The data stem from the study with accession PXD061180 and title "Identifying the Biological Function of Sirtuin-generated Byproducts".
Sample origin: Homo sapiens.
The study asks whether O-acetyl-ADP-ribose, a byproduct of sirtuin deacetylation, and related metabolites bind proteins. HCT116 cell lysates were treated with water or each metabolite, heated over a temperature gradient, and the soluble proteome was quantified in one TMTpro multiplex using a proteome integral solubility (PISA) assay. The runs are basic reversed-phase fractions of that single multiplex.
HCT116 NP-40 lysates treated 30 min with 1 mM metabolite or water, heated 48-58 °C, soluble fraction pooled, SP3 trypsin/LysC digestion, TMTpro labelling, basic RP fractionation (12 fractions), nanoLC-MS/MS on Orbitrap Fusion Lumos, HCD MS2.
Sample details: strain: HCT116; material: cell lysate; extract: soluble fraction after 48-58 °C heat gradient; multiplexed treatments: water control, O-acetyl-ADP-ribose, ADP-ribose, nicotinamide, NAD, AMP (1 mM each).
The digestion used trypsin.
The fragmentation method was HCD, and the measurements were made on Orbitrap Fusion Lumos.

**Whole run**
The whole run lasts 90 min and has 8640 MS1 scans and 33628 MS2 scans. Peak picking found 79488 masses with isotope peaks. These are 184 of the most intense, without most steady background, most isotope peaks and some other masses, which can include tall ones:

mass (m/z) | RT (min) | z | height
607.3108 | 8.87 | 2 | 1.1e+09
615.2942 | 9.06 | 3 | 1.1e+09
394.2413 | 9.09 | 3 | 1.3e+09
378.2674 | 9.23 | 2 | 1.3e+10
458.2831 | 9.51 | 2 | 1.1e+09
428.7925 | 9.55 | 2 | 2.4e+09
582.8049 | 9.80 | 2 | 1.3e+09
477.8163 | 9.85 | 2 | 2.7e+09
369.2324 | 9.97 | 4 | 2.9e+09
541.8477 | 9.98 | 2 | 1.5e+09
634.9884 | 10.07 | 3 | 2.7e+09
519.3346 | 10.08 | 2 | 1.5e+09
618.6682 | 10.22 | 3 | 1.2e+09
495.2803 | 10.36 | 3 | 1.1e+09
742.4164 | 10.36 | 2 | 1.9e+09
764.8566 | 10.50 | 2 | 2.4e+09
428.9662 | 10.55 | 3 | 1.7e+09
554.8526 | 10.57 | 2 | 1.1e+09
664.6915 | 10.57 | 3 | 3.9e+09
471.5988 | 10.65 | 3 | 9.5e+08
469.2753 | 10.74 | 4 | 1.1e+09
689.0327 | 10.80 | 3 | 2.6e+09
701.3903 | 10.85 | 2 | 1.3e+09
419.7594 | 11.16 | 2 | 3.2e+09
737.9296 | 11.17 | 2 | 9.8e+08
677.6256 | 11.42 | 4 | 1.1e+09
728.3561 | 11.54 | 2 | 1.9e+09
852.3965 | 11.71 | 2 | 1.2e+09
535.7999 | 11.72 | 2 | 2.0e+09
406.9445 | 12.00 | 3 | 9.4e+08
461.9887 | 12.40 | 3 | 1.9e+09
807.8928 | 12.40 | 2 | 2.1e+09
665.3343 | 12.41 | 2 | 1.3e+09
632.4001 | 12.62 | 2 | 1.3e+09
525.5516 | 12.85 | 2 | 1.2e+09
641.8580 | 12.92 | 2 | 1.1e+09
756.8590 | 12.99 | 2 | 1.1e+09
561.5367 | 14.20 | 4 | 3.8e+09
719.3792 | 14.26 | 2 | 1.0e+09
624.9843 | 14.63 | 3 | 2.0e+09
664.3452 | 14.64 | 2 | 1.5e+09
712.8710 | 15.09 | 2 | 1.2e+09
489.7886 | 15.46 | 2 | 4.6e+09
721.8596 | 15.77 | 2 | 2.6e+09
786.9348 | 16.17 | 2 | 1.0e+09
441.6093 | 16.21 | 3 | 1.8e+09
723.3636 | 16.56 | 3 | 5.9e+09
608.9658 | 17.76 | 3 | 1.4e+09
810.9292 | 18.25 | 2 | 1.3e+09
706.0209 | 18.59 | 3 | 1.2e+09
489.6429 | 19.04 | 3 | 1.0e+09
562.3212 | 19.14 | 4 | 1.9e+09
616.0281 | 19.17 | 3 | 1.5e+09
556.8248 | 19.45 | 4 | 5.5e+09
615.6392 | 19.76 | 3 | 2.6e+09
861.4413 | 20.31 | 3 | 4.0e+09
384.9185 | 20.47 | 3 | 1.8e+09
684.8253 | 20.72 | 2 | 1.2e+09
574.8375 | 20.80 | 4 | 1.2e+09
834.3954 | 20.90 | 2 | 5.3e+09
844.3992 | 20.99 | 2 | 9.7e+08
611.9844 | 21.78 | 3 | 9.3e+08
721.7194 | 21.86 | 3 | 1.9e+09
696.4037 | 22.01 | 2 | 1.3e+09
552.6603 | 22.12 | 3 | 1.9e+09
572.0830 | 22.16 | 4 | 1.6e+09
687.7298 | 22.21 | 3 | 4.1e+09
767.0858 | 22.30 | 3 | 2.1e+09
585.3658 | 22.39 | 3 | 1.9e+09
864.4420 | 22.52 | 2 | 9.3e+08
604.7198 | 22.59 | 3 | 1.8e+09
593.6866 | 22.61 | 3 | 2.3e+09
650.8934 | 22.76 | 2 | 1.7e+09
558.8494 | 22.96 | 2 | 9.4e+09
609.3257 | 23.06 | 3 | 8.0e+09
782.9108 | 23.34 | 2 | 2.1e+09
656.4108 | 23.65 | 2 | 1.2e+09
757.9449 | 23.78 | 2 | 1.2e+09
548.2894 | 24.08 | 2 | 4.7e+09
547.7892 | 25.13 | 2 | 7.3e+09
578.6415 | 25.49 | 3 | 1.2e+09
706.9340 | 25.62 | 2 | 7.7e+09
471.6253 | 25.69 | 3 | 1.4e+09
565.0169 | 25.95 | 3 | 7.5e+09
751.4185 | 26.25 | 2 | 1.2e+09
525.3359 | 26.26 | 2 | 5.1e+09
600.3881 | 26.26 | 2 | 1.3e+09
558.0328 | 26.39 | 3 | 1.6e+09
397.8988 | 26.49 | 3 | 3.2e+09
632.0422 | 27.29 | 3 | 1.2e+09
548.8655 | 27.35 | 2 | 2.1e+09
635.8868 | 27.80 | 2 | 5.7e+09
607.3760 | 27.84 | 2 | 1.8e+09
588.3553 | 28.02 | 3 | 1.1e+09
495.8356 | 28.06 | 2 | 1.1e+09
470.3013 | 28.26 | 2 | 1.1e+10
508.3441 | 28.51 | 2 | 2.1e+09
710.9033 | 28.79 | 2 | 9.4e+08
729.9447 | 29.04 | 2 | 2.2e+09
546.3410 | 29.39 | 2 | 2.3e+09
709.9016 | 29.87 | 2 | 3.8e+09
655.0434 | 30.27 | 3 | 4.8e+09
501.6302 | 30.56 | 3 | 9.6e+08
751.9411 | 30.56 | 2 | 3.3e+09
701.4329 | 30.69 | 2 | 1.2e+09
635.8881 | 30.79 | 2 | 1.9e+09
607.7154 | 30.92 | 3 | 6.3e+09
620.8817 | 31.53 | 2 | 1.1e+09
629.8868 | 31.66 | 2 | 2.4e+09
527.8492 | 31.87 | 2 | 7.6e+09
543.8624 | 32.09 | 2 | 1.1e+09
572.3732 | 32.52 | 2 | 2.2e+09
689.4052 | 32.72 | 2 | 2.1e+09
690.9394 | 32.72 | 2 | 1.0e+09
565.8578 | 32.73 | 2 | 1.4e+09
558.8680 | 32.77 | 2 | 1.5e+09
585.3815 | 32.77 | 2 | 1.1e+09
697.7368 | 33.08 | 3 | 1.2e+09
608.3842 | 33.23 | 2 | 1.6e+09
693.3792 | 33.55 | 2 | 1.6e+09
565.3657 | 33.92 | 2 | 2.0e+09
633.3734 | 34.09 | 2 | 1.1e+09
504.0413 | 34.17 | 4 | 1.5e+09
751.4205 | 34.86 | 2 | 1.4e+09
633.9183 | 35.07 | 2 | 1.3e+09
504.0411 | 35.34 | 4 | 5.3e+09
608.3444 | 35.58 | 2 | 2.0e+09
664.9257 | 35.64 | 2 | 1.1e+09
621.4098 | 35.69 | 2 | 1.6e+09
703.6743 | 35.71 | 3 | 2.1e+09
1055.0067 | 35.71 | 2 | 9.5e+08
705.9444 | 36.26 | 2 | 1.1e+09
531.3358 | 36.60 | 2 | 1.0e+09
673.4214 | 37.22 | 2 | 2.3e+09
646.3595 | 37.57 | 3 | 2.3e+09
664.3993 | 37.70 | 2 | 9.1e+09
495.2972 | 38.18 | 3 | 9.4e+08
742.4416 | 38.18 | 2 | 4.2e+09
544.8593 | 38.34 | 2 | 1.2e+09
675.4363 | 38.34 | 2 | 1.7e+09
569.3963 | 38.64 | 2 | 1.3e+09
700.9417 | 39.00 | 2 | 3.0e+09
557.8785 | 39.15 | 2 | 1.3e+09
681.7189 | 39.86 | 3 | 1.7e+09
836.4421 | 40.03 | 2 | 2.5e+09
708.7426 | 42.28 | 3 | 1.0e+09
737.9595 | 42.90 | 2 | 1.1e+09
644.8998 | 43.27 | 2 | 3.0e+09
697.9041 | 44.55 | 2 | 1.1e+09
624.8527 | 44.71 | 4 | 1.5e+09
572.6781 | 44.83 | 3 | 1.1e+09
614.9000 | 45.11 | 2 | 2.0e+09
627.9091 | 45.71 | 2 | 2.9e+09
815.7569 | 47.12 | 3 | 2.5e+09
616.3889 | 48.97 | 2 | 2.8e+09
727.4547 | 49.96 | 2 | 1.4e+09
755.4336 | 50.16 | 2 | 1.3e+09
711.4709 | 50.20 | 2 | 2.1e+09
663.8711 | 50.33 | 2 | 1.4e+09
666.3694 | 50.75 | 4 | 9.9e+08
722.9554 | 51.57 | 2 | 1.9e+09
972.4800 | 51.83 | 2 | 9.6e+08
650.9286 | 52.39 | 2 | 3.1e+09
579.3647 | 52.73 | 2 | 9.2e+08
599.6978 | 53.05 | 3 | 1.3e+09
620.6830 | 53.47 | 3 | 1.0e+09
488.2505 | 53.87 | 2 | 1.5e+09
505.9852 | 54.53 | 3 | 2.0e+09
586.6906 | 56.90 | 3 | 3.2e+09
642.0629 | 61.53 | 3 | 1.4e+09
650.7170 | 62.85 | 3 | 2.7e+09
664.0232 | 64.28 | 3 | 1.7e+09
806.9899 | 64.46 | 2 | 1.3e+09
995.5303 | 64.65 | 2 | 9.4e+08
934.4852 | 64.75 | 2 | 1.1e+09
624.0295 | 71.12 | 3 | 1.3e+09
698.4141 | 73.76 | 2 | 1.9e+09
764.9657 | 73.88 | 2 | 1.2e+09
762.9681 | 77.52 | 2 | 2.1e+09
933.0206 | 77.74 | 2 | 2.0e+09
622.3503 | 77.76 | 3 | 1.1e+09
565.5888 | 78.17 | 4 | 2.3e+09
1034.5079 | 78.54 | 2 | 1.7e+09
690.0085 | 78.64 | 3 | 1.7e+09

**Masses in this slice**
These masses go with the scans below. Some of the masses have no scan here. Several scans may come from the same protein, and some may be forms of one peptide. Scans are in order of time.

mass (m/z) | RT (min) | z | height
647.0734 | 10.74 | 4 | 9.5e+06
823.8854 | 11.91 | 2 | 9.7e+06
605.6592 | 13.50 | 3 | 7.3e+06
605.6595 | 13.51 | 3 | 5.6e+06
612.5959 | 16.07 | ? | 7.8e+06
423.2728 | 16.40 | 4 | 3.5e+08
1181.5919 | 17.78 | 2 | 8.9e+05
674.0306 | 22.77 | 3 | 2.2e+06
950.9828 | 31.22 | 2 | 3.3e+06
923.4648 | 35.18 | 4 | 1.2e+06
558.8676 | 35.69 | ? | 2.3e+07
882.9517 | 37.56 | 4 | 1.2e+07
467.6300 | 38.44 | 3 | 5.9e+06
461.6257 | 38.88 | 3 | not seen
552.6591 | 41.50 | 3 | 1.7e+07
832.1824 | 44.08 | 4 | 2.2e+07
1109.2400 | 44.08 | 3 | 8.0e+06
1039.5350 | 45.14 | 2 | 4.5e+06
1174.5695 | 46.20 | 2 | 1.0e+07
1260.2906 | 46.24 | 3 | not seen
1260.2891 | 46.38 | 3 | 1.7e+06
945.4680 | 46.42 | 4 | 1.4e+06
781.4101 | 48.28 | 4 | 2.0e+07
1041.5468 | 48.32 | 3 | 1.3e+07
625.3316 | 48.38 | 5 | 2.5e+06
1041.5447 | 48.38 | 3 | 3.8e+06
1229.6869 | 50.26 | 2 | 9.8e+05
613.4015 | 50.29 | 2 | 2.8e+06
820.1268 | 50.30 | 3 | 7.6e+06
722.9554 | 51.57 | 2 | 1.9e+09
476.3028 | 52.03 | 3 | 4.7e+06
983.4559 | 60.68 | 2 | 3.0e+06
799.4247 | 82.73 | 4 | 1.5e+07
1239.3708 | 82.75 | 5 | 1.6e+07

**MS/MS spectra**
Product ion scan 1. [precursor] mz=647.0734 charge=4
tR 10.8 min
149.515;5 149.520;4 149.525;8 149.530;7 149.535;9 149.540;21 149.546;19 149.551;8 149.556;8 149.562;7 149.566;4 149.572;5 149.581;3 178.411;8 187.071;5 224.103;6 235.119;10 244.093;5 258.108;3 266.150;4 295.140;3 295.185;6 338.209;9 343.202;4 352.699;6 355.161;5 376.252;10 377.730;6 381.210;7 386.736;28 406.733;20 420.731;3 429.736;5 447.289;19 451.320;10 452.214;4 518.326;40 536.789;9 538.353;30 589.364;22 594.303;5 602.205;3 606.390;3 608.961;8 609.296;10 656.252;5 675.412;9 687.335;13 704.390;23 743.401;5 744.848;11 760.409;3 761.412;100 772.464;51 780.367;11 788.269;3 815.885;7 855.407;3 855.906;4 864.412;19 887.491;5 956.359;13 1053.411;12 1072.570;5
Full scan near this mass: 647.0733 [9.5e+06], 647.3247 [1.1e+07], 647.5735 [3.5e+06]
Peptide call: (tmtpro)-AAAADGPPAADGEDGQDPHSK(tmtpro)
Assignment confidence: very strong
Lower-ranked matches: -
Source protein: Thioredoxin domain-containing protein 5 (TXNDC5, Q8NBS9)
Marked peaks: 187.071 [internal AD], 235.119 [internal PH], 244.093 [internal QD], 258.108 [internal AAD], 266.150 [internal PPA], 338.209 [y3++], 355.161 [internal PAAD], 376.252 [b1+], 377.730 [y4-H2O++], 386.736 [y4++], 447.289 [b2+], 451.320 [y1+], 452.214 [internal PPAAD], 518.326 [b3+], 536.789 [y7++], 538.353 [y2+], 589.364 [b4+], 594.303 [y8++], 608.961 [y15+++], 609.296 [y15+++ M+1], 675.412 [y3+], 687.335 [y10++], 704.390 [b5+], 743.401 [b6-H2O+], 744.848 [y11++], 761.412 [b6+], 772.464 [y4+], 780.367 [y12++], 815.885 [y13++], 855.407 [y14-H2O++], 855.906 [y14-NH3++], 864.412 [y14++], 887.491 [y5+], 1072.570 [y7+]

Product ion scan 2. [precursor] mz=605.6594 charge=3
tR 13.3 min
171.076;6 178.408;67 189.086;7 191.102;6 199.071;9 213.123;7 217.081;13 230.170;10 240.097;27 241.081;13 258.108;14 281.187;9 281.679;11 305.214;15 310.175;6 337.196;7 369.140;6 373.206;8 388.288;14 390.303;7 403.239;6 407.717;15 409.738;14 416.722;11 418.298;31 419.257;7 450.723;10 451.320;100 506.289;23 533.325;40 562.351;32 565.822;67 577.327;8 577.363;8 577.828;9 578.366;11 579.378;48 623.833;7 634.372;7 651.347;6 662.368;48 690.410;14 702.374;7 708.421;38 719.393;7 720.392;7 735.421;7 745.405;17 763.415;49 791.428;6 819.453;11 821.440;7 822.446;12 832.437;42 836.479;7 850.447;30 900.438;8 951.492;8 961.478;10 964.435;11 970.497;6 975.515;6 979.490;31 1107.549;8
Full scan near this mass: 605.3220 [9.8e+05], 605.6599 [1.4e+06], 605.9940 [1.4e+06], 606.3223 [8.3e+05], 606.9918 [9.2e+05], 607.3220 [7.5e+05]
Peptide call: (tmtpro)-IDETSEQEQK(tmtpro)
Assignment confidence: very strong
Lower-ranked matches: -
Source protein: 52 kDa repressor of the inhibitor of the protein kinase (THAP12, O43422)
Marked peaks: 171.076 [internal TS-H2O], 189.086 [internal TS], 199.071 [internal SE-H2O], 217.081 [internal SE], 240.097 [internal EQ-H2O], 258.108 [internal EQ], 281.679 [y2-NH3++], 305.214 [whole tag], 390.303 [a1+], 409.738 [y4-H2O++], 418.298 [b1+], 451.320 [y1+], 533.325 [b2+], 562.351 [y2-NH3+], 579.378 [y2+], 634.372 [a3+], 662.368 [b3+], 690.410 [y3-H2O+], 708.421 [y3+], 735.421 [a4+], 745.405 [b4-H2O+], 763.415 [b4+], 819.453 [y4-NH3+], 832.437 [b5-H2O+], 836.479 [y4+], 850.447 [b5+], 951.492 [a6+], 961.478 [b6-H2O+], 979.490 [b6+], 1107.549 [b7+]

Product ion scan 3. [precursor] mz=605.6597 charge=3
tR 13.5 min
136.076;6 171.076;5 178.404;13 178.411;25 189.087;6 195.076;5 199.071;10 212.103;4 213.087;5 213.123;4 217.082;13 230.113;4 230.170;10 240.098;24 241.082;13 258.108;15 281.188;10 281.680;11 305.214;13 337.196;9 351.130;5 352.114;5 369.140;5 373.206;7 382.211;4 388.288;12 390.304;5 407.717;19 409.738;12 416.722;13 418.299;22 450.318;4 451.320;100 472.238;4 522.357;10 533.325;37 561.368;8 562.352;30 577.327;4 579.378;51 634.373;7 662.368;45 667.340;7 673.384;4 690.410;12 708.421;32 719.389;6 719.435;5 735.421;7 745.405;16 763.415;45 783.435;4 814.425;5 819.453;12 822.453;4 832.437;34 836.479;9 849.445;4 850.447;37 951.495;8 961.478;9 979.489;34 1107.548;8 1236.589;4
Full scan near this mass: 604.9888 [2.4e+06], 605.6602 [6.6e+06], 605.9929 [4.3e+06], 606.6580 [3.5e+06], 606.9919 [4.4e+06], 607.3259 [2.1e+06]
Same precursor as scan 2 and at about the same time. Shared peaks include that scan's b4+, b5+, b6+, b7+, y1+, y2+, y3+ and y4+.
Peptide call: (tmtpro)-IDETSEQEQK(tmtpro)
Assignment confidence: very strong
Lower-ranked matches: -
Source protein: 52 kDa repressor of the inhibitor of the protein kinase (THAP12, O43422)
Marked peaks: 171.076 [internal TS-H2O], 189.087 [internal TS], 199.071 [internal SE-H2O], 217.082 [internal SE], 230.113 [internal EQ-CO], 240.098 [internal EQ-H2O], 258.108 [internal EQ], 281.680 [y2-NH3++], 305.214 [whole tag], 390.304 [a1+], 409.738 [y4-H2O++], 418.299 [b1+], 451.320 [y1+], 533.325 [b2+], 561.368 [y2-H2O+], 562.352 [y2-NH3+], 579.378 [y2+], 634.373 [a3+], 662.368 [b3+], 690.410 [y3-H2O+], 708.421 [y3+], 735.421 [a4+], 745.405 [b4-H2O+], 763.415 [b4+], 819.453 [y4-NH3+], 822.453 [a5+], 832.437 [b5-H2O+], 836.479 [y4+], 850.447 [b5+], 951.495 [a6+], 961.478 [b6-H2O+], 979.489 [b6+], 1107.548 [b7+], 1236.589 [b8+]

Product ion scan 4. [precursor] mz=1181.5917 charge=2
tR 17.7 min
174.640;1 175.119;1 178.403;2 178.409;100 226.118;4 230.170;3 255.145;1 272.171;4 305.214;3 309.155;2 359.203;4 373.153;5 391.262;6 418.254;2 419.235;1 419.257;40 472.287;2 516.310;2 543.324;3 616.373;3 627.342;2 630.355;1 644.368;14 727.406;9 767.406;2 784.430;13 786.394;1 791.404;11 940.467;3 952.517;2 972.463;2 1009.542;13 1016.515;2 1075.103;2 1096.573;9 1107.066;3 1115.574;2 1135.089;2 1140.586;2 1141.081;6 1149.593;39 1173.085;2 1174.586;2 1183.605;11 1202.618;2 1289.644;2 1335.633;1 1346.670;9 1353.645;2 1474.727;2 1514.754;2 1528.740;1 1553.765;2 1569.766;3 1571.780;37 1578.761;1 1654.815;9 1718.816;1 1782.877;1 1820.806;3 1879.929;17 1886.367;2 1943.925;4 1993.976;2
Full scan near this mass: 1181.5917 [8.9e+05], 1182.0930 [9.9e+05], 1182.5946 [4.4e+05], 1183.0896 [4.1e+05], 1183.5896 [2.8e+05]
Peptide call: (tmtpro)-NPQM(ox)PQYSSPQPGSALSPR
Assignment confidence: very strong
Lower-ranked matches: -
Source protein: AT-rich interactive domain-containing protein 1A (ARID1A, O14497)
Marked peaks: 175.119 [y1+], 226.118 [internal PQ], 255.145 [y2-NH3+], 272.171 [y2+], 305.214 [whole tag], 359.203 [y3+], 373.153 [internal PQM(ox)], 391.262 [a1+], 419.257 [b1+], 472.287 [y4+], 516.310 [b2+], 543.324 [y5+], 616.373 [a3+], 627.342 [b3-NH3+], 630.355 [y6+], 644.368 [b3+], 727.406 [b4-CH4SO+], 767.406 [y8-NH3+], 784.430 [y8+], 786.394 [y15++], 791.404 [b4+], 940.467 [y18-CH4SO++], 952.517 [b6-CH4SO+], 972.463 [y18++], 1009.542 [y10+], 1016.515 [b6+], 1096.573 [y11+], 1115.574 [b7-CH4SO+], 1149.593 [precursor-CH4SO++], 1173.085 [precursor-NH3++], 1183.605 [y12+], 1202.618 [b8-CH4SO+], 1289.644 [b9-CH4SO+], 1335.633 [b9-H2O+], 1346.670 [y13+], 1353.645 [b9+], 1474.727 [y14+], 1514.754 [b11-CH4SO+], 1553.765 [y15-H2O+], 1571.780 [y15+], 1578.761 [b11+], 1654.815 [y16-CH4SO+], 1718.816 [y16+], 1782.877 [y17-CH4SO+], 1879.929 [y18-CH4SO+], 1943.925 [y18+]

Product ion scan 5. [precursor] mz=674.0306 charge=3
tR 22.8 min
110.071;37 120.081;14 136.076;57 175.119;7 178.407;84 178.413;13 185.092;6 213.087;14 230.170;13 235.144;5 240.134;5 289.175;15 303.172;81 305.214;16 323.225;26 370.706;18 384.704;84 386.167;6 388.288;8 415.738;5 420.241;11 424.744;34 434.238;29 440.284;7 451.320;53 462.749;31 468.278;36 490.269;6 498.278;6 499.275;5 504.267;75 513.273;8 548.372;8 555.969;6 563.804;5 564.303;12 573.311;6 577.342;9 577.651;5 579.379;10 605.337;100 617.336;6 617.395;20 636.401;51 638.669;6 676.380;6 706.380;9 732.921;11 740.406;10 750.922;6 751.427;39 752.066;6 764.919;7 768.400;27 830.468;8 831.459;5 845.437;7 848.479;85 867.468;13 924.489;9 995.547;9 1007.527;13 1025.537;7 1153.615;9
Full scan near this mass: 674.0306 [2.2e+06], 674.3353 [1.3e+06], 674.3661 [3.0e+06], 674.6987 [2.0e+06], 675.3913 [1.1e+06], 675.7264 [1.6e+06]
Peptide call: (tmtpro)-YHYVGTFPDGQK(tmtpro)
Assignment confidence: very strong
Lower-ranked matches: -
Source protein: Peptidyl-prolyl cis-trans isomerase FKBP9 (FKBP9, O95302)
Marked peaks: 110.071 [imm H], 120.081 [imm F], 136.076 [imm Y], 185.092 [internal PD-CO], 213.087 [internal PD], 303.172 [b2++], 305.214 [whole tag], 384.704 [b3++], 415.738 [y5-H2O++], 424.744 [y5++], 434.238 [b4++], 440.284 [a1+], 451.320 [y1+], 462.749 [b5++], 468.278 [b1+], 498.278 [y6++], 504.267 [b6-H2O++], 513.273 [b6++], 577.342 [a2+], 579.379 [y2+], 605.337 [b2+], 636.401 [y3+], 740.406 [a3+], 751.427 [y4+], 768.400 [b3+], 830.468 [y5-H2O+], 831.459 [y5-NH3+], 848.479 [y5+], 867.468 [b4+], 924.489 [b5+], 995.547 [y6+], 1007.527 [b6-H2O+], 1025.537 [b6+], 1153.615 [y8+]

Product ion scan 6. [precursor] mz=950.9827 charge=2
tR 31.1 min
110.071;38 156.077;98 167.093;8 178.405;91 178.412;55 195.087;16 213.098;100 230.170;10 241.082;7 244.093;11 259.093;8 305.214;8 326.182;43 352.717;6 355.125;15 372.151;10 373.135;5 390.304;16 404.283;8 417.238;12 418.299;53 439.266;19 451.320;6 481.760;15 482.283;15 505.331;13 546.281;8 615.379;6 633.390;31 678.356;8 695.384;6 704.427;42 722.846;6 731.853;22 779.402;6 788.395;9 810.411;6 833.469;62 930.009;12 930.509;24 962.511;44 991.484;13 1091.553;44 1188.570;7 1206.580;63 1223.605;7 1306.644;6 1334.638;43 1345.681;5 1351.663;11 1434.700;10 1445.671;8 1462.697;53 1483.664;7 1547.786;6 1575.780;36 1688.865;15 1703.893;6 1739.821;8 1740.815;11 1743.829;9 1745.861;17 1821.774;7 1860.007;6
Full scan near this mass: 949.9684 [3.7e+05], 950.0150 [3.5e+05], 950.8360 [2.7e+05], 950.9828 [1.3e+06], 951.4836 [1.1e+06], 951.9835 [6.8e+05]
Peptide call: (tmtpro)-ISQAEEEDQQLLGH
Assignment confidence: very strong
Lower-ranked matches: -
Source protein: Adenosine 5'-monophosphoramidase HINT2 (HINT2, Q9BX68)
Marked peaks: 110.071 [imm H], 156.077 [y1+], 195.087 [y2-H2O+], 213.098 [y2+], 241.082 [internal EE-H2O], 244.093 [internal DQ], 259.093 [internal EE], 305.214 [whole tag], 326.182 [y3+], 355.125 [internal EDQ-H2O], 372.151 [internal DQQ], 373.135 [internal EDQ], 390.304 [a1+], 418.299 [b1+], 439.266 [y4+], 505.331 [b2+], 615.379 [b3-H2O+], 633.390 [b3+], 678.356 [y6-NH3+], 695.384 [y6+], 704.427 [b4+], 810.411 [y7+], 833.469 [b5+], 962.511 [b6+], 1091.553 [b7+], 1188.570 [b8-H2O+], 1206.580 [b8+], 1306.644 [a9+], 1334.638 [b9+], 1434.700 [a10+], 1445.671 [b10-NH3+], 1462.697 [b10+], 1483.664 [y13+], 1547.786 [a11+], 1575.780 [b11+], 1688.865 [b12+]

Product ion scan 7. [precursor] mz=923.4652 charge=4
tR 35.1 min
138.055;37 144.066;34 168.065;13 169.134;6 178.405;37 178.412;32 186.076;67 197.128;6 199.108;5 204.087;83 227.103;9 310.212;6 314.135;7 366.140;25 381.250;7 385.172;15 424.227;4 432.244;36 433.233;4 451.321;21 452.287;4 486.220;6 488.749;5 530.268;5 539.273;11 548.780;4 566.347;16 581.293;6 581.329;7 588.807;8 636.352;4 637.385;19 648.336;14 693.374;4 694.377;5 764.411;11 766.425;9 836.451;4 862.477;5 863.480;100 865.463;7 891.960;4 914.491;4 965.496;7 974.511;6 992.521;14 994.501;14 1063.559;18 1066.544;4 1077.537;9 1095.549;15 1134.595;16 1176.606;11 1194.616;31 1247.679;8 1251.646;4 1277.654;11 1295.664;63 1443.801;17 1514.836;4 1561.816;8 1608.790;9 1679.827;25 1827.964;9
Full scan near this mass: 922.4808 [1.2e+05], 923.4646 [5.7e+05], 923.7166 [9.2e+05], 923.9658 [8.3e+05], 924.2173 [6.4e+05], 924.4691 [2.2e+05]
Peptide call: (tmtpro)-TETGATETVTPSEAPVLAAEPEADK(tmtpro) plus O-linked sugar of composition HexNAc2Hex1 (+568.212 Da), site not determined
Assignment confidence: strong
Lower-ranked matches: -
Source protein: Thioredoxin domain-containing protein 5 (TXNDC5, Q8NBS9)
Marked peaks: 138.055 [oxonium HexNAc fragment], 144.066 [oxonium HexNAc fragment], 168.065 [oxonium HexNAc-2H2O], 169.134 [internal PV-CO], 186.076 [oxonium HexNAc-H2O], 197.128 [internal PV], 199.108 [internal TP], 204.087 [oxonium HexNAc], 227.103 [internal EP], 310.212 [internal PVL], 314.135 [internal PSE], 366.140 [oxonium HexHexNAc], 381.250 [internal APVL], 385.172 [internal PSEA], 432.244 [y5++], 451.321 [y1+], 452.287 [internal PVLAA], 566.347 [y2+], 581.293 [internal PSEAPV], 581.329 [internal PVLAAE], 636.352 [b3+], 637.385 [y3+], 693.374 [b4+], 764.411 [b5+], 766.425 [y4+], 863.480 [y5+], 865.463 [b6+], 914.491 [y15++], 974.511 [y6-H2O+], 992.521 [y6+], 994.501 [b7+], 1063.559 [y7+], 1077.537 [b8-H2O+], 1095.549 [b8+], 1134.595 [y8+], 1176.606 [b9-H2O+], 1194.616 [b9+], 1247.679 [y9+], 1277.654 [b10-H2O+], 1295.664 [b10+], 1443.801 [y11+], 1514.836 [y12+], 1561.816 [Y0++], 1608.790 [b13+], 1679.827 [b14+], 1827.964 [y15+]

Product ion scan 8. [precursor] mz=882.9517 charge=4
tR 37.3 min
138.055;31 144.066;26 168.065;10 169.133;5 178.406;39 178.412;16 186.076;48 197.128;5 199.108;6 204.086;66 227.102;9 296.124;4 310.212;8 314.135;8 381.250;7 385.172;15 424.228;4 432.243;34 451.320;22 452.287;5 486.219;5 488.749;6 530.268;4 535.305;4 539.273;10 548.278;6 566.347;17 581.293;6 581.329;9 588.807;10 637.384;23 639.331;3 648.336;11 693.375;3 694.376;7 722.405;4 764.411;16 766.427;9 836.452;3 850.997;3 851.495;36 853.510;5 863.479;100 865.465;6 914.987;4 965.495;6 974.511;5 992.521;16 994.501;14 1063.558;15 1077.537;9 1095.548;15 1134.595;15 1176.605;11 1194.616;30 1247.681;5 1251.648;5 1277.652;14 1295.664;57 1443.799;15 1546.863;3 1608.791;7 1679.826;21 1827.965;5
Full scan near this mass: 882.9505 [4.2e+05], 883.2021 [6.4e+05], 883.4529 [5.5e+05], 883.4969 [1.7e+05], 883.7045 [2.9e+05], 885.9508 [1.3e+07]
Peptide call: no peptide assigned

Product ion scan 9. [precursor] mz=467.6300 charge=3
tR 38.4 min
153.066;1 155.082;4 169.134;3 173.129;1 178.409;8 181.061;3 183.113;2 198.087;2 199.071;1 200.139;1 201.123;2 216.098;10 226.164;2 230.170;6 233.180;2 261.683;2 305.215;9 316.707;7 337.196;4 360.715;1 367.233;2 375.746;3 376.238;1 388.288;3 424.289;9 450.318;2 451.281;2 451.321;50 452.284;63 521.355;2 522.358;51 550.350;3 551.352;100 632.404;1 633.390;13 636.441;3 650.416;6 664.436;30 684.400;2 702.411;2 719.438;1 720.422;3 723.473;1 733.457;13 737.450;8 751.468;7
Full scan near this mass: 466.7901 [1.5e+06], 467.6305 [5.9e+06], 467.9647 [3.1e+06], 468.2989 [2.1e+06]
Peptide call: (tmtpro)-FVLSQAK(tmtpro)
Assignment confidence: very strong
Lower-ranked matches: -
Source protein: Thioredoxin domain-containing protein 5 (TXNDC5, Q8NBS9)
Marked peaks: 173.129 [internal LS-CO], 183.113 [internal LS-H2O], 198.087 [internal SQ-H2O], 201.123 [internal LS], 216.098 [internal SQ], 226.164 [y1++], 261.683 [y2++], 305.215 [whole tag], 360.715 [y4-NH3++], 424.289 [a1+], 451.321 [y1+], 452.284 [b1+], 522.358 [y2+], 551.352 [b2+], 632.404 [y3-H2O+], 633.390 [y3-NH3+], 636.441 [a3+], 650.416 [y3+], 664.436 [b3+], 719.438 [y4-H2O+], 720.422 [y4-NH3+], 723.473 [a4+], 733.457 [b4-H2O+], 737.450 [y4+], 751.468 [b4+]

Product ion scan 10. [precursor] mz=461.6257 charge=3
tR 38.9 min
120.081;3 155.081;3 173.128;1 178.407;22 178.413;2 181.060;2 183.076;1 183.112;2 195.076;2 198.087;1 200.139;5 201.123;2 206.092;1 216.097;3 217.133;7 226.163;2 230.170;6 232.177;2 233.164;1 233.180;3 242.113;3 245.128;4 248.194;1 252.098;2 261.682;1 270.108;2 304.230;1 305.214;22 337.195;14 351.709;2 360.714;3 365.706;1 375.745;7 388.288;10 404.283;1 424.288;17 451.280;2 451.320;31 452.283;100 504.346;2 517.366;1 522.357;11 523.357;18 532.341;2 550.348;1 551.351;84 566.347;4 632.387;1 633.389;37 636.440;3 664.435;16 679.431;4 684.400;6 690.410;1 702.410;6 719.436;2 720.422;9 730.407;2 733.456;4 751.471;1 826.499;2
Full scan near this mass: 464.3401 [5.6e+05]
Compared with scan 9, this peptide measures about 18.01 Da lighter. The peaks in common include scan 9's b1+, b2+, b3+, y1+, y1++, y2+ and y2++. Moved by the same mass: scan 9's b4+ to 733.456, y4+ to 719.436.
Peptide call: (tmtpro)-FVLS(-h2o)QAK(tmtpro)
Assignment confidence: strong
Lower-ranked matches: -
Source protein: Thioredoxin domain-containing protein 5 (TXNDC5, Q8NBS9)
Marked peaks: 120.081 [imm F], 183.112 [internal LS(-h2o)], 198.087 [internal S(-h2o)Q], 226.163 [y1++], 261.682 [y2++], 305.214 [whole tag], 351.709 [y4-NH3++], 424.288 [a1+], 451.320 [y1+], 452.283 [b1+], 504.346 [y2-H2O+], 522.357 [y2+], 523.357 [a2+], 551.351 [b2+], 633.389 [y3-NH3+], 636.440 [a3+], 664.435 [b3+], 702.410 [y4-NH3+], 719.436 [y4+], 733.456 [b4+]

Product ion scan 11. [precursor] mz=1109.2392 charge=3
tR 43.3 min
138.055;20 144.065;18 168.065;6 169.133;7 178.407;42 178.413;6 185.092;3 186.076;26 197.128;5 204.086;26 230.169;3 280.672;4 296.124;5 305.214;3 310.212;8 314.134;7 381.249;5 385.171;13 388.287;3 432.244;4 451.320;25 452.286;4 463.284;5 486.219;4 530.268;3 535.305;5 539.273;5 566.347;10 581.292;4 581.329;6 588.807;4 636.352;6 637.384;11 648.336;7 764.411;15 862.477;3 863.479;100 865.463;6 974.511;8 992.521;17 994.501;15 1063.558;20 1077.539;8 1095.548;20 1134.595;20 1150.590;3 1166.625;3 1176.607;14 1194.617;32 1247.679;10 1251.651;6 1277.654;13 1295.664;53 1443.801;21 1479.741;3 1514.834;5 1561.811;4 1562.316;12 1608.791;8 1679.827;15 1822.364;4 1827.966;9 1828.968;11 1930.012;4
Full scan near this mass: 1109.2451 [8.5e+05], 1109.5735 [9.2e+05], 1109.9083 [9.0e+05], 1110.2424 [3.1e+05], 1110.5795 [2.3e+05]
Peptide call: (tmtpro)-TETGATETVTPSEAPVLAAEPEADK(tmtpro) with O-linked sugar of composition HexNAc1 (+203.079 Da) (unlocalised)
Assignment confidence: strong
Lower-ranked matches: -
Source protein: Thioredoxin domain-containing protein 5 (TXNDC5, Q8NBS9)
Marked peaks: 138.055 [oxonium HexNAc fragment], 144.065 [oxonium HexNAc fragment], 168.065 [oxonium HexNAc-2H2O], 169.133 [internal PV-CO], 185.092 [internal PS], 186.076 [oxonium HexNAc-H2O], 197.128 [internal PV], 204.086 [oxonium HexNAc], 296.124 [internal PSE-H2O], 305.214 [whole tag], 310.212 [internal PVL], 314.134 [internal PSE], 381.249 [internal APVL], 385.171 [internal PSEA], 432.244 [y5++], 451.320 [y1+], 452.286 [internal PVLAA], 535.305 [b2+], 566.347 [y2+], 581.292 [internal PSEAPV], 581.329 [internal PVLAAE], 636.352 [b3+], 637.384 [y3+], 764.411 [b5+], 863.479 [y5+], 865.463 [b6+], 974.511 [y6-H2O+], 992.521 [y6+], 994.501 [b7+], 1063.558 [y7+], 1077.539 [b8-H2O+], 1095.548 [b8+], 1134.595 [y8+], 1166.625 [a9+], 1176.607 [b9-H2O+], 1194.617 [b9+], 1247.679 [y9+], 1277.654 [b10-H2O+], 1295.664 [b10+], 1443.801 [y11+], 1479.741 [b12+], 1514.834 [y12+], 1561.811 [Y0++], 1562.316 [Y0++ M+1], 1608.791 [b13+], 1679.827 [b14+], 1827.966 [y15+], 1828.968 [y15+ M+1]

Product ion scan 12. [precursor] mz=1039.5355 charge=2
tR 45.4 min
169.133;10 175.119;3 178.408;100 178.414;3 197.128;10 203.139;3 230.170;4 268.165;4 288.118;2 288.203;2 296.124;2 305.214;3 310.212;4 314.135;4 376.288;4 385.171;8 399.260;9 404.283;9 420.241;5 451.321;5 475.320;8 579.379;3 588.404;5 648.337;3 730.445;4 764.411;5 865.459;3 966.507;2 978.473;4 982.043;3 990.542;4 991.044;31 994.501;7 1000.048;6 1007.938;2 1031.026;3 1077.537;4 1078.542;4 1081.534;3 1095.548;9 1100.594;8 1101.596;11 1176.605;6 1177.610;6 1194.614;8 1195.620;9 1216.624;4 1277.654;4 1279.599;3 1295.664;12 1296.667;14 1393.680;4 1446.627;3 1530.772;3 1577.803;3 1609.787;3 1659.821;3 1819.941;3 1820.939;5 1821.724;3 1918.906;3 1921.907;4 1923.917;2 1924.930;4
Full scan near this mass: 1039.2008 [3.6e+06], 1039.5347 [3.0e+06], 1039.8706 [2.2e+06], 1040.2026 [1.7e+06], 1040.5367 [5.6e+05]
Peptide call: (tmtpro)-TETGATETVTPSEAPVLA
Assignment confidence: strong
Lower-ranked matches: -
Source protein: Thioredoxin domain-containing protein 5 (TXNDC5, Q8NBS9)
Marked peaks: 203.139 [y2+], 268.165 [internal APV], 288.118 [internal ETG], 296.124 [internal PSE-H2O], 305.214 [whole tag], 310.212 [internal PVL], 314.135 [internal PSE], 385.171 [internal PSEA], 399.260 [y4+], 764.411 [b5+], 865.459 [b6+], 966.507 [a7+], 994.501 [b7+], 1031.026 [precursor-NH3++], 1077.537 [b8-H2O+], 1078.542 [b8-H2O+ M+1], 1095.548 [b8+], 1176.605 [b9-H2O+], 1177.610 [b9-H2O+ M+1], 1194.614 [b9+], 1195.620 [y12-H2O+], 1277.654 [b10-H2O+], 1295.664 [b10+], 1296.667 [y13-H2O+]

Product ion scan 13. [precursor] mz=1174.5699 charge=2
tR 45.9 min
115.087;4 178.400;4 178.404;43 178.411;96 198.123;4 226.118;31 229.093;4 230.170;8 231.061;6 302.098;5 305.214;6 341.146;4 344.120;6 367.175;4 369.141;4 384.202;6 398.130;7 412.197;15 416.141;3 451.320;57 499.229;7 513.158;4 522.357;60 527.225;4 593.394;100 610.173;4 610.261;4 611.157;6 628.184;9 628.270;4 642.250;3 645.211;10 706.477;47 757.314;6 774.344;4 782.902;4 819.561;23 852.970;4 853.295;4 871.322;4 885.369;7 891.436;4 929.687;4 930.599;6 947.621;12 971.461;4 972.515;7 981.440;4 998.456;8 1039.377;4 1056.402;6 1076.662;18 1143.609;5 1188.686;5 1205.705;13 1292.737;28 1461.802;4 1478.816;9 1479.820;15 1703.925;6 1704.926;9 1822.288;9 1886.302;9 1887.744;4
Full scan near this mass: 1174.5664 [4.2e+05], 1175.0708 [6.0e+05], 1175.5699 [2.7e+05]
Peptide call: DDANNDPQWSEEQLIAAK(tmtpro)
Assignment confidence: very strong
Lower-ranked matches: -
Source protein: Bifunctional phosphoribosylaminoimidazole carboxylase/phosphoribosylaminoimidazole succinocarboxamide synthetase (PAICS, P22234)
Marked peaks: 198.123 [internal PQ-CO], 226.118 [internal PQ], 229.093 [internal NN], 231.061 [b2+], 302.098 [b3+], 305.214 [whole tag], 341.146 [internal DPQ], 344.120 [internal NND], 398.130 [b4-H2O+], 412.197 [internal PQW], 416.141 [b4+], 451.320 [y1+], 499.229 [internal PQWS], 513.158 [b5-NH3+], 522.357 [y2+], 527.225 [internal DPQW], 593.394 [y3+], 628.184 [b6-NH3+], 628.270 [internal PQWSE], 645.211 [b6+], 706.477 [y4+], 757.314 [internal PQWSEE], 819.561 [y5+], 853.295 [b8-NH3+], 930.599 [y6-NH3+], 947.621 [y6+], 1039.377 [b9-NH3+], 1056.402 [b9+], 1076.662 [y7+], 1188.686 [y8-NH3+], 1205.705 [y8+], 1292.737 [y9+], 1461.802 [y10-NH3+], 1478.816 [y10+], 1479.820 [y10+ M+1], 1703.925 [y12+], 1704.926 [y12+ M+1]

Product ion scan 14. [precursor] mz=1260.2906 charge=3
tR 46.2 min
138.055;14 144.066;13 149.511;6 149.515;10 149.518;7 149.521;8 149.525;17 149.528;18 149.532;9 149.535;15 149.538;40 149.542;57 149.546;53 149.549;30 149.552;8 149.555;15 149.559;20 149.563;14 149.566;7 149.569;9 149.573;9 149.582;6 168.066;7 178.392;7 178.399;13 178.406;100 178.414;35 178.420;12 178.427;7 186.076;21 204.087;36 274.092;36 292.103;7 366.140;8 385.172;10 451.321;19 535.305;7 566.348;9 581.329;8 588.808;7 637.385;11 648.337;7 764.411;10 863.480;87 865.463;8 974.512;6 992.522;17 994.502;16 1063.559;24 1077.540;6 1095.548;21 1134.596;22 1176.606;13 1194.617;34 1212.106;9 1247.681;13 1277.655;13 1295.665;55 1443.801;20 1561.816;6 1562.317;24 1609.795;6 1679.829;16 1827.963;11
Peptide call: (tmtpro)-TETGATETVTPSEAPVLAAEPEADK(tmtpro) with O-linked sugar of composition HexNAc1Hex1NeuAc1 (+656.228 Da); the site is not settled
Assignment confidence: strong
Lower-ranked matches: -
Source protein: Thioredoxin domain-containing protein 5 (TXNDC5, Q8NBS9)
Marked peaks: 138.055 [oxonium HexNAc fragment], 144.066 [oxonium HexNAc fragment], 168.066 [oxonium HexNAc-2H2O], 186.076 [oxonium HexNAc-H2O], 204.087 [oxonium HexNAc], 274.092 [oxonium NeuAc-H2O], 292.103 [oxonium NeuAc], 366.140 [oxonium HexHexNAc], 385.172 [internal PSEA], 451.321 [y1+], 535.305 [b2+], 566.348 [y2+], 581.329 [internal PVLAAE], 637.385 [y3+], 764.411 [b5+], 863.480 [y5+], 865.463 [b6+], 974.512 [y6-H2O+], 992.522 [y6+], 994.502 [b7+], 1063.559 [y7+], 1077.540 [b8-H2O+], 1095.548 [b8+], 1134.596 [y8+], 1176.606 [b9-H2O+], 1194.617 [b9+], 1247.681 [y9+], 1277.655 [b10-H2O+], 1295.665 [b10+], 1443.801 [y11+], 1561.816 [Y0++], 1679.829 [b14+], 1827.963 [y15+]

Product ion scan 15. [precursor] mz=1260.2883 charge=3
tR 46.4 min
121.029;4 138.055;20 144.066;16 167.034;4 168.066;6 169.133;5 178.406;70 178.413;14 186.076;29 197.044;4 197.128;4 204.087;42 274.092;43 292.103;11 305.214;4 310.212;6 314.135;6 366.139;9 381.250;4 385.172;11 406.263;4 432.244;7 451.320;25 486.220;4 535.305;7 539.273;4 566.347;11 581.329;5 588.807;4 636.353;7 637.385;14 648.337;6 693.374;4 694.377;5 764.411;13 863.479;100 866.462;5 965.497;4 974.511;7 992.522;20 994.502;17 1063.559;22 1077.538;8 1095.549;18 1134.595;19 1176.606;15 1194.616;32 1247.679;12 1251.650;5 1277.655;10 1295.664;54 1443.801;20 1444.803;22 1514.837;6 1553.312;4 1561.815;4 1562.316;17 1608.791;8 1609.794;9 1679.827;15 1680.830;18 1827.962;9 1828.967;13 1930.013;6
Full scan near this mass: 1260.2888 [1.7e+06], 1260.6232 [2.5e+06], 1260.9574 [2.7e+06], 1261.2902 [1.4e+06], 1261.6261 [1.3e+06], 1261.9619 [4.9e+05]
Peptide call: (tmtpro)-TETGATETVTPSEAPVLAAEPEADK(tmtpro), carrying O-linked sugar of composition HexNAc1Hex1NeuAc1 (+656.228 Da) at an undetermined site
Assignment confidence: strong
Lower-ranked matches: -
Source protein: Thioredoxin domain-containing protein 5 (TXNDC5, Q8NBS9)
Marked peaks: 138.055 [oxonium HexNAc fragment], 144.066 [oxonium HexNAc fragment], 168.066 [oxonium HexNAc-2H2O], 169.133 [internal PV-CO], 186.076 [oxonium HexNAc-H2O], 197.128 [internal PV], 204.087 [oxonium HexNAc], 274.092 [oxonium NeuAc-H2O], 292.103 [oxonium NeuAc], 305.214 [whole tag], 310.212 [internal PVL], 314.135 [internal PSE], 366.139 [oxonium HexHexNAc], 381.250 [internal APVL], 385.172 [internal PSEA], 406.263 [b1+], 432.244 [y5++], 451.320 [y1+], 535.305 [b2+], 566.347 [y2+], 581.329 [internal PVLAAE], 636.353 [b3+], 637.385 [y3+], 693.374 [b4+], 764.411 [b5+], 863.479 [y5+], 974.511 [y6-H2O+], 992.522 [y6+], 994.502 [b7+], 1063.559 [y7+], 1077.538 [b8-H2O+], 1095.549 [b8+], 1134.595 [y8+], 1176.606 [b9-H2O+], 1194.616 [b9+], 1247.679 [y9+], 1277.655 [b10-H2O+], 1295.664 [b10+], 1443.801 [y11+], 1444.803 [y11+ M+1], 1514.837 [y12+], 1561.815 [Y0++], 1608.791 [b13+], 1609.794 [b13+ M+1], 1679.827 [b14+], 1680.830 [b14+ M+1], 1827.962 [y15+], 1828.967 [y15+ M+1]

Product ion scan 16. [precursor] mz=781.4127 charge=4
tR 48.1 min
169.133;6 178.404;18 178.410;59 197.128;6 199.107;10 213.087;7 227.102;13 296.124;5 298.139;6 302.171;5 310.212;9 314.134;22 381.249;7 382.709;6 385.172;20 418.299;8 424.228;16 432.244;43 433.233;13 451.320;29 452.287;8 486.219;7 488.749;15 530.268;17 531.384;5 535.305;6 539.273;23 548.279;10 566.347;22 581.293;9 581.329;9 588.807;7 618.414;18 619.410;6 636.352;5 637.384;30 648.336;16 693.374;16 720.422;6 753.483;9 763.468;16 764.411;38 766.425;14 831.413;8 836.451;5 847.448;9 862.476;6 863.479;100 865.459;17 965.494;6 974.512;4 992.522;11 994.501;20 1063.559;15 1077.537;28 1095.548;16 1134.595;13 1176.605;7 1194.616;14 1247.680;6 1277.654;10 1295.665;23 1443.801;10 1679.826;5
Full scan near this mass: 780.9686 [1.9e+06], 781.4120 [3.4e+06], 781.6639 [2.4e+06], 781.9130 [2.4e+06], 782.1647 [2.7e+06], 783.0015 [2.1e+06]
Relative to scan 12, this peptide measures about 1044.57 Da heavier. Shared peaks include that scan's b5+, b6+, b7+, b8+, b9+ and b10+. Moved by the same mass: scan 12's y2+ to 1247.680 (y9+ here), y4+ to 1443.801 (y11+ here).
Peptide call: (tmtpro)-TETGATETVTPSEAPVLAAEPEADK(tmtpro)
Assignment confidence: very strong
Lower-ranked matches: -
Source protein: Thioredoxin domain-containing protein 5 (TXNDC5, Q8NBS9)
Marked peaks: 169.133 [internal PV-CO], 197.128 [internal PV], 199.107 [internal TP], 227.102 [internal EP], 296.124 [internal PSE-H2O], 298.139 [internal EAP], 302.171 [internal TVT], 310.212 [internal PVL], 314.134 [internal PSE], 381.249 [internal APVL], 385.172 [internal PSEA], 432.244 [y5++], 451.320 [y1+], 452.287 [internal PVLAA], 535.305 [b2+], 566.347 [y2+], 581.293 [internal PSEAPV], 581.329 [internal PVLAAE], 636.352 [b3+], 637.384 [y3+], 693.374 [b4+], 764.411 [b5+], 766.425 [y4+], 847.448 [b6-H2O+], 863.479 [y5+], 865.459 [b6+], 974.512 [y6-H2O+], 992.522 [y6+], 994.501 [b7+], 1063.559 [y7+], 1077.537 [b8-H2O+], 1095.548 [b8+], 1134.595 [y8+], 1176.605 [b9-H2O+], 1194.616 [b9+], 1247.680 [y9+], 1277.654 [b10-H2O+], 1295.665 [b10+], 1443.801 [y11+], 1679.826 [b14+]

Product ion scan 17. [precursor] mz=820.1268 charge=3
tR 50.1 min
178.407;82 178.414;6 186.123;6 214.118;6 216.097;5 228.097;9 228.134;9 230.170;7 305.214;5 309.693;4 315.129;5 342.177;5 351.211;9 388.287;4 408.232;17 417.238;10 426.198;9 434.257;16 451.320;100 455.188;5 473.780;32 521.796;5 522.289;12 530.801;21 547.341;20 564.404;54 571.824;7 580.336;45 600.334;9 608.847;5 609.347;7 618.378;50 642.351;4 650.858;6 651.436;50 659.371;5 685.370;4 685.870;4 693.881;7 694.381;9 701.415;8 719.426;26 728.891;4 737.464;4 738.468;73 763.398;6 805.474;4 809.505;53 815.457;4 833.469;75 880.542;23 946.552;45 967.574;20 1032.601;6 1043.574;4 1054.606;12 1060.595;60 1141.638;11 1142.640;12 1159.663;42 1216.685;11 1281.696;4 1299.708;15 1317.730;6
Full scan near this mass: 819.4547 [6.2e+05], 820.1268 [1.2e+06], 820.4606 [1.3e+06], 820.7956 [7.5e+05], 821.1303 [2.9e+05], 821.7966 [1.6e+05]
Peptide call: (tmtpro)-ELATNLNVGTSSSAASSLK(tmtpro)
Assignment confidence: very strong
Lower-ranked matches: -
Source protein: AT-rich interactive domain-containing protein 1A (ARID1A, O14497) (or a close relative)
Marked peaks: 186.123 [internal NV-CO], 214.118 [internal NV], 216.097 [internal TN], 228.134 [internal NL], 305.214 [whole tag], 342.177 [internal NLN], 434.257 [b1+], 451.320 [y1+], 547.341 [b2+], 564.404 [y2+], 618.378 [b3+], 651.436 [y3+], 701.415 [b4-H2O+], 719.426 [b4+], 738.468 [y4+], 805.474 [a5+], 809.505 [y5+], 815.457 [b5-H2O+], 833.469 [b5+], 880.542 [y6+], 946.552 [b6+], 967.574 [y7+], 1032.601 [a7+], 1043.574 [b7-NH3+], 1054.606 [y8+], 1060.595 [b7+], 1141.638 [y9+], 1142.640 [b8-NH3+], 1159.663 [b8+], 1216.685 [b9+], 1281.696 [y11-H2O+], 1299.708 [y11+], 1317.730 [b10+]

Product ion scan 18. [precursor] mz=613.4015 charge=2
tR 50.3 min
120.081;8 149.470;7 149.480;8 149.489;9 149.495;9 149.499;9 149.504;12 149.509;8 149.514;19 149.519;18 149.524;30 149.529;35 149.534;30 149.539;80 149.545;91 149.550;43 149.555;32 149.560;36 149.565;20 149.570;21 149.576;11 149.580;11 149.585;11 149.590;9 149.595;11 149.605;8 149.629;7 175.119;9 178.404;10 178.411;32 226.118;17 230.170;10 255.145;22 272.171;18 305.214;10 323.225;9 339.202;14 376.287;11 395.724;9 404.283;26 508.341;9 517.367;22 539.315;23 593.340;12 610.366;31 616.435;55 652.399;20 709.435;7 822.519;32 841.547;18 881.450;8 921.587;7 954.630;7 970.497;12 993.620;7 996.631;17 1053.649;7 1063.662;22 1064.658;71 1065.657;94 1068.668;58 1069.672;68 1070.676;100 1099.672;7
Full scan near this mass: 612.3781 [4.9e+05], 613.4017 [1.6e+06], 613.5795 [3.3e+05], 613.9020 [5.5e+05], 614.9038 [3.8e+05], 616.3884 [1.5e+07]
Peptide call: (tmtpro)-VLVPQIPR
Assignment confidence: very strong
Lower-ranked matches: -
Source protein: Alpha-1,6-mannosyl-glycoprotein 2-beta-N-acetylglucosaminyltransferase (MGAT2, Q10469)
Marked peaks: 175.119 [y1+], 255.145 [y2-NH3+], 272.171 [y2+], 305.214 [whole tag], 376.287 [a1+], 404.283 [b1+], 517.367 [b2+], 593.340 [y5-NH3+], 610.366 [y5+], 616.435 [b3+], 709.435 [y6+], 822.519 [y7+], 841.547 [b5+], 954.630 [b6+]

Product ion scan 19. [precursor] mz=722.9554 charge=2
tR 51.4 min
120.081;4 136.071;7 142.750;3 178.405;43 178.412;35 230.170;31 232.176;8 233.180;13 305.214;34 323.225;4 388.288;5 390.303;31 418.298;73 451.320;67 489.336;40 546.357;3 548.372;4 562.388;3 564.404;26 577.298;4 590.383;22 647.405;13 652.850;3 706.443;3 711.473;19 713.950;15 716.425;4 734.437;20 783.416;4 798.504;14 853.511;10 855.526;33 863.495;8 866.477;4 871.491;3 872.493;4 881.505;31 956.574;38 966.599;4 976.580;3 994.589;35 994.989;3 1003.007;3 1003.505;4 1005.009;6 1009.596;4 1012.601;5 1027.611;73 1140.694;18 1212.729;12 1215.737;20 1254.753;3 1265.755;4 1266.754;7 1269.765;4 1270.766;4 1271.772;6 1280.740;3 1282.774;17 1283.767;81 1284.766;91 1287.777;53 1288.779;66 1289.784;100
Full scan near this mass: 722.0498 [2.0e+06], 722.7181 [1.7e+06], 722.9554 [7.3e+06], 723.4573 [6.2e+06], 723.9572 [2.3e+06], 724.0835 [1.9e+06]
Peptide call: (tmtpro)-IATGSFLK(tmtpro)
Assignment confidence: very strong
Lower-ranked matches: -
Source protein: Bifunctional phosphoribosylaminoimidazole carboxylase/phosphoribosylaminoimidazole succinocarboxamide synthetase (PAICS, P22234)
Marked peaks: 120.081 [imm F], 305.214 [whole tag], 390.303 [a1+], 418.298 [b1+], 451.320 [y1+], 489.336 [b2+], 562.388 [a3+], 564.404 [y2+], 590.383 [b3+], 647.405 [b4+], 706.443 [a5+], 711.473 [y3+], 713.950 [precursor-H2O++], 716.425 [b5-H2O+], 734.437 [b5+], 798.504 [y4+], 853.511 [a6+], 855.526 [y5+], 863.495 [b6-H2O+], 881.505 [b6+], 956.574 [y6+], 966.599 [a7+], 976.580 [b7-H2O+], 994.589 [b7+], 1009.596 [y7-H2O+], 1027.611 [y7+]

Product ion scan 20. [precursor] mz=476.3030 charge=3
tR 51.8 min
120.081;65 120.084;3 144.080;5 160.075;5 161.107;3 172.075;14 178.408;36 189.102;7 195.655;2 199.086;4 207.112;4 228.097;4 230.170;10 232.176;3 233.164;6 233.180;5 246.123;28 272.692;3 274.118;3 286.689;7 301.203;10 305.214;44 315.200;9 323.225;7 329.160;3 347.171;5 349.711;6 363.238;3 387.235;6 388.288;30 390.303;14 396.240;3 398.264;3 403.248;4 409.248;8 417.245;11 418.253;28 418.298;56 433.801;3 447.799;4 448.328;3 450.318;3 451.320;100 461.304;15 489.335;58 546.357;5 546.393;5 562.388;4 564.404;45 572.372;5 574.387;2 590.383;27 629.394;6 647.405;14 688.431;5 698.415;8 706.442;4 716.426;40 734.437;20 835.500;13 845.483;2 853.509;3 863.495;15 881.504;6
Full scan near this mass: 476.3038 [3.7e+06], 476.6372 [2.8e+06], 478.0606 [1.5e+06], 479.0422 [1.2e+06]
Peptide call: unknown

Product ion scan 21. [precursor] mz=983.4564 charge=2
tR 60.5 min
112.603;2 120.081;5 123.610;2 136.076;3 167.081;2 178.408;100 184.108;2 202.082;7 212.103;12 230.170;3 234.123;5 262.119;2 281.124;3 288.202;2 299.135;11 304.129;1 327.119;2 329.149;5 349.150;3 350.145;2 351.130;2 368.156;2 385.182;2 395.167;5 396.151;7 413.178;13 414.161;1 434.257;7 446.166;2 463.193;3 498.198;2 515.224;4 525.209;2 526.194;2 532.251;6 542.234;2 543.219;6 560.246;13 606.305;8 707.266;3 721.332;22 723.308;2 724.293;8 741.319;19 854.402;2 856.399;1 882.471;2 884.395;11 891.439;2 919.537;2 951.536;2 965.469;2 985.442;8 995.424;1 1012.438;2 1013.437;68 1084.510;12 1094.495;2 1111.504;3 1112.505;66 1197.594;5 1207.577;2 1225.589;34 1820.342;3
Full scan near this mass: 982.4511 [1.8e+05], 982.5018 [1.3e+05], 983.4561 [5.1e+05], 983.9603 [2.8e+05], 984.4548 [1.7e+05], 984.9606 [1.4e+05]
Peptide call: (tmtpro)-EGDDYEVIPNSNFY
Assignment confidence: very strong
Lower-ranked matches: -
Source protein: Structural maintenance of chromosomes protein 4 (SMC4, Q9NTJ3)
Marked peaks: 120.081 [imm F], 136.076 [imm Y], 184.108 [internal PN-CO], 202.082 [internal NS], 212.103 [internal PN], 234.123 [internal NF-CO], 262.119 [internal NF], 281.124 [internal PNS-H2O], 299.135 [internal PNS], 329.149 [y2+], 349.150 [internal SNF], 413.178 [internal PNSN], 434.257 [b1+], 463.193 [internal NSNF], 560.246 [internal PNSNF], 606.305 [b3+], 721.332 [b4+], 723.308 [y6-H2O+], 724.293 [y6-NH3+], 741.319 [y6+], 854.402 [y7+], 856.399 [a5+], 884.395 [b5+], 985.442 [a6+], 995.424 [b6-H2O+], 1013.437 [b6+], 1084.510 [a7+], 1094.495 [b7-H2O+], 1112.505 [b7+], 1197.594 [a8+], 1207.577 [b8-H2O+], 1225.589 [b8+]

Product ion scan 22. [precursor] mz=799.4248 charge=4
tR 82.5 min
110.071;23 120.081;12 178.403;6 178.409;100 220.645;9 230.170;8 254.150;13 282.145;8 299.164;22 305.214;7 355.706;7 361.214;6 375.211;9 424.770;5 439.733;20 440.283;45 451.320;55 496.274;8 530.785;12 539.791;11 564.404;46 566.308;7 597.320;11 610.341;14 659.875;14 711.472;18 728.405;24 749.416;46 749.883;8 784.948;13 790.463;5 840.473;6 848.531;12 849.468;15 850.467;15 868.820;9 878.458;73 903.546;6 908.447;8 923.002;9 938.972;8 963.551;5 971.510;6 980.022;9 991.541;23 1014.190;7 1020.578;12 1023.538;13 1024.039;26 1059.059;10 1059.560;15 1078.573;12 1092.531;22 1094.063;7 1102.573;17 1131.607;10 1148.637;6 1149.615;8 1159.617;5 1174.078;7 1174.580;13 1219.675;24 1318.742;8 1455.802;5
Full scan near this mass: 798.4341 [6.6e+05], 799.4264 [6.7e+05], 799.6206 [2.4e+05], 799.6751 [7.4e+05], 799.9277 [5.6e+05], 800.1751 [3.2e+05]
Peptide call: (tmtpro)-Q(-nh3)GLYELSASNFELHVAQGDHFIK(tmtpro)
Assignment confidence: moderate
Lower-ranked matches: -
Source protein: Thioredoxin domain-containing protein 5 (TXNDC5, Q8NBS9), if the peptide is right
Marked peaks: 110.071 [imm H], 120.081 [imm F], 305.214 [whole tag], 424.770 [y4++], 451.320 [y1+], 564.404 [y2+], 566.308 [y7-NH3++], 610.341 [y8++], 659.875 [y9++], 711.472 [y3+], 728.405 [y10++], 749.416 [b4+], 784.948 [y11++], 848.531 [y4+], 849.468 [y12++], 850.467 [a5+], 878.458 [b5+], 923.002 [y13++], 938.972 [b14++], 963.551 [y5+], 971.510 [y14-NH3++], 980.022 [y14++], 991.541 [b6+], 1020.578 [y6+], 1023.538 [y15++], 1024.039 [y15++ M+1], 1059.059 [y16++], 1059.560 [y16++ M+1], 1078.573 [b7+], 1094.063 [y17-NH3++], 1102.573 [y17++], 1131.607 [b8-H2O+], 1148.637 [y7+], 1149.615 [b8+], 1174.078 [b19++], 1174.580 [b19++ M+1], 1219.675 [y8+], 1318.742 [y9+], 1455.802 [y10+]

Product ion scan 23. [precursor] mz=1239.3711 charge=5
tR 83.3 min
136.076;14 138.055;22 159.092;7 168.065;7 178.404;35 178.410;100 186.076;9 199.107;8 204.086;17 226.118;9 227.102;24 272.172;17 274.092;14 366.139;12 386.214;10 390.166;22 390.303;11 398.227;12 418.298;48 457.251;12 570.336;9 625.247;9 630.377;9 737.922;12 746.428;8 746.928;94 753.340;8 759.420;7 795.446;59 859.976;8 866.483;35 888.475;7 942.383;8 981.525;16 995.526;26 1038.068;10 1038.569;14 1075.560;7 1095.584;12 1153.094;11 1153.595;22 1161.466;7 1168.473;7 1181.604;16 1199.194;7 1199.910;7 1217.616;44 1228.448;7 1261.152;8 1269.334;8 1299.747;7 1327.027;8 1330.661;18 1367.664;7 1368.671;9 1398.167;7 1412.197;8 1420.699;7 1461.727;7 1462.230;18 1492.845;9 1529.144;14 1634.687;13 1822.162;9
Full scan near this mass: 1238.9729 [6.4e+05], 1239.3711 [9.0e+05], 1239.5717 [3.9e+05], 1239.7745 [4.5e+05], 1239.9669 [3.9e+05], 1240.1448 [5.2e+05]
Peptide call: unknown

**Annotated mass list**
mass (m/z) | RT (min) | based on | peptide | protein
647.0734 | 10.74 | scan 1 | (tmtpro)-AAAADGPPAADGEDGQDPHSK(tmtpro) | TXNDC5
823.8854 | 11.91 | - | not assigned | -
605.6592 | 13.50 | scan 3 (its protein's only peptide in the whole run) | (tmtpro)-IDETSEQEQK(tmtpro) | THAP12 (rests on one peptide)
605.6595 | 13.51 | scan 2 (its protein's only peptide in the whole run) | (tmtpro)-IDETSEQEQK(tmtpro) | THAP12 (rests on one peptide)
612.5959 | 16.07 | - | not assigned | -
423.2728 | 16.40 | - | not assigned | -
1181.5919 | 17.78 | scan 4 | (tmtpro)-NPQM(ox)PQYSSPQPGSALSPR | ARID1A
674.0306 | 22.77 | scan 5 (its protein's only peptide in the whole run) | (tmtpro)-YHYVGTFPDGQK(tmtpro) | FKBP9 (rests on one peptide)
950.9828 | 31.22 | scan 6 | (tmtpro)-ISQAEEEDQQLLGH | HINT2
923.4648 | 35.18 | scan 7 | (tmtpro)-TETGATETVTPSEAPVLAAEPEADK(tmtpro) + O-linked sugar of composition HexNAc2Hex1 (+568.212 Da) (site open) | TXNDC5
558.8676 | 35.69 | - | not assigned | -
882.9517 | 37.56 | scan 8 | not assigned | -
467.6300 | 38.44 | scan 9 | (tmtpro)-FVLSQAK(tmtpro) | TXNDC5
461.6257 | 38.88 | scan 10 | (tmtpro)-FVLS(-h2o)QAK(tmtpro) | TXNDC5
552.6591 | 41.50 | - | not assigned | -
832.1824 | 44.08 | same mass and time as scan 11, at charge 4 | (tmtpro)-TETGATETVTPSEAPVLAAEPEADK(tmtpro) and O-linked sugar of composition HexNAc1 (+203.079 Da), position not fixed by the fragments | TXNDC5
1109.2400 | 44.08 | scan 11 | (tmtpro)-TETGATETVTPSEAPVLAAEPEADK(tmtpro) plus O-linked sugar of composition HexNAc1 (+203.079 Da), site not determined | TXNDC5
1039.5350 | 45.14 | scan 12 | (tmtpro)-TETGATETVTPSEAPVLA | TXNDC5
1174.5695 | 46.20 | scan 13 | DDANNDPQWSEEQLIAAK(tmtpro) | PAICS
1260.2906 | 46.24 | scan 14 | (tmtpro)-TETGATETVTPSEAPVLAAEPEADK(tmtpro) with O-linked sugar of composition HexNAc1Hex1NeuAc1 (+656.228 Da); the site is not settled | TXNDC5
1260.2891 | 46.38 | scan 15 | (tmtpro)-TETGATETVTPSEAPVLAAEPEADK(tmtpro), carrying O-linked sugar of composition HexNAc1Hex1NeuAc1 (+656.228 Da) at an undetermined site | TXNDC5
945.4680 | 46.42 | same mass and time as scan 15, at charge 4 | (tmtpro)-TETGATETVTPSEAPVLAAEPEADK(tmtpro) and O-linked sugar of composition HexNAc1Hex1NeuAc1 (+656.228 Da), position not fixed by the fragments | TXNDC5
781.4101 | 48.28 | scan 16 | (tmtpro)-TETGATETVTPSEAPVLAAEPEADK(tmtpro) | TXNDC5
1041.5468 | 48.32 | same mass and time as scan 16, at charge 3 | (tmtpro)-TETGATETVTPSEAPVLAAEPEADK(tmtpro) | TXNDC5
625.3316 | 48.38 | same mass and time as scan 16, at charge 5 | (tmtpro)-TETGATETVTPSEAPVLAAEPEADK(tmtpro) | TXNDC5
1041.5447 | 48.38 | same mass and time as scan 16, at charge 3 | (tmtpro)-TETGATETVTPSEAPVLAAEPEADK(tmtpro) | TXNDC5
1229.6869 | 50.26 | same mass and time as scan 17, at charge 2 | (tmtpro)-ELATNLNVGTSSSAASSLK(tmtpro) | ARID1A (or a close relative)
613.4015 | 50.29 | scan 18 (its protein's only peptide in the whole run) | (tmtpro)-VLVPQIPR | MGAT2 (rests on one peptide)
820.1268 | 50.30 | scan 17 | (tmtpro)-ELATNLNVGTSSSAASSLK(tmtpro) | ARID1A (or a close relative)
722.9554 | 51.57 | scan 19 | (tmtpro)-IATGSFLK(tmtpro) | PAICS
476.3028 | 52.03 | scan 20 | not assigned | -
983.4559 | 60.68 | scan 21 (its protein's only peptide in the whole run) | (tmtpro)-EGDDYEVIPNSNFY | SMC4 (rests on one peptide)
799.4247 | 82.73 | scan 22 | (tmtpro)-Q(-nh3)GLYELSASNFELHVAQGDHFIK(tmtpro) (uncertain) | TXNDC5, if the peptide is right
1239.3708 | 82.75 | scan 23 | not assigned | -

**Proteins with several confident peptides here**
- Scans 1, 7, 9, 10, 11, 12, 14, 15 and 16: 4 peptides of Thioredoxin domain-containing protein 5 (TXNDC5, Q8NBS9). These scans cover residues 43-63, 297-321 and 423-429 of its 432 residues. Scan 22 may belong here too.
- Scans 4 and 17: 2 peptides of AT-rich interactive domain-containing protein 1A (ARID1A, O14497). These scans cover residues 756-774 and 1075-1093 of its 2285 residues. 1 of the peptides could also come from a close relative.
- Scans 13 and 19: 2 peptides of Bifunctional phosphoribosylaminoimidazole carboxylase/phosphoribosylaminoimidazole succinocarboxamide synthetase (PAICS, P22234). These scans cover residues 103-110 and 132-149 of its 425 residues.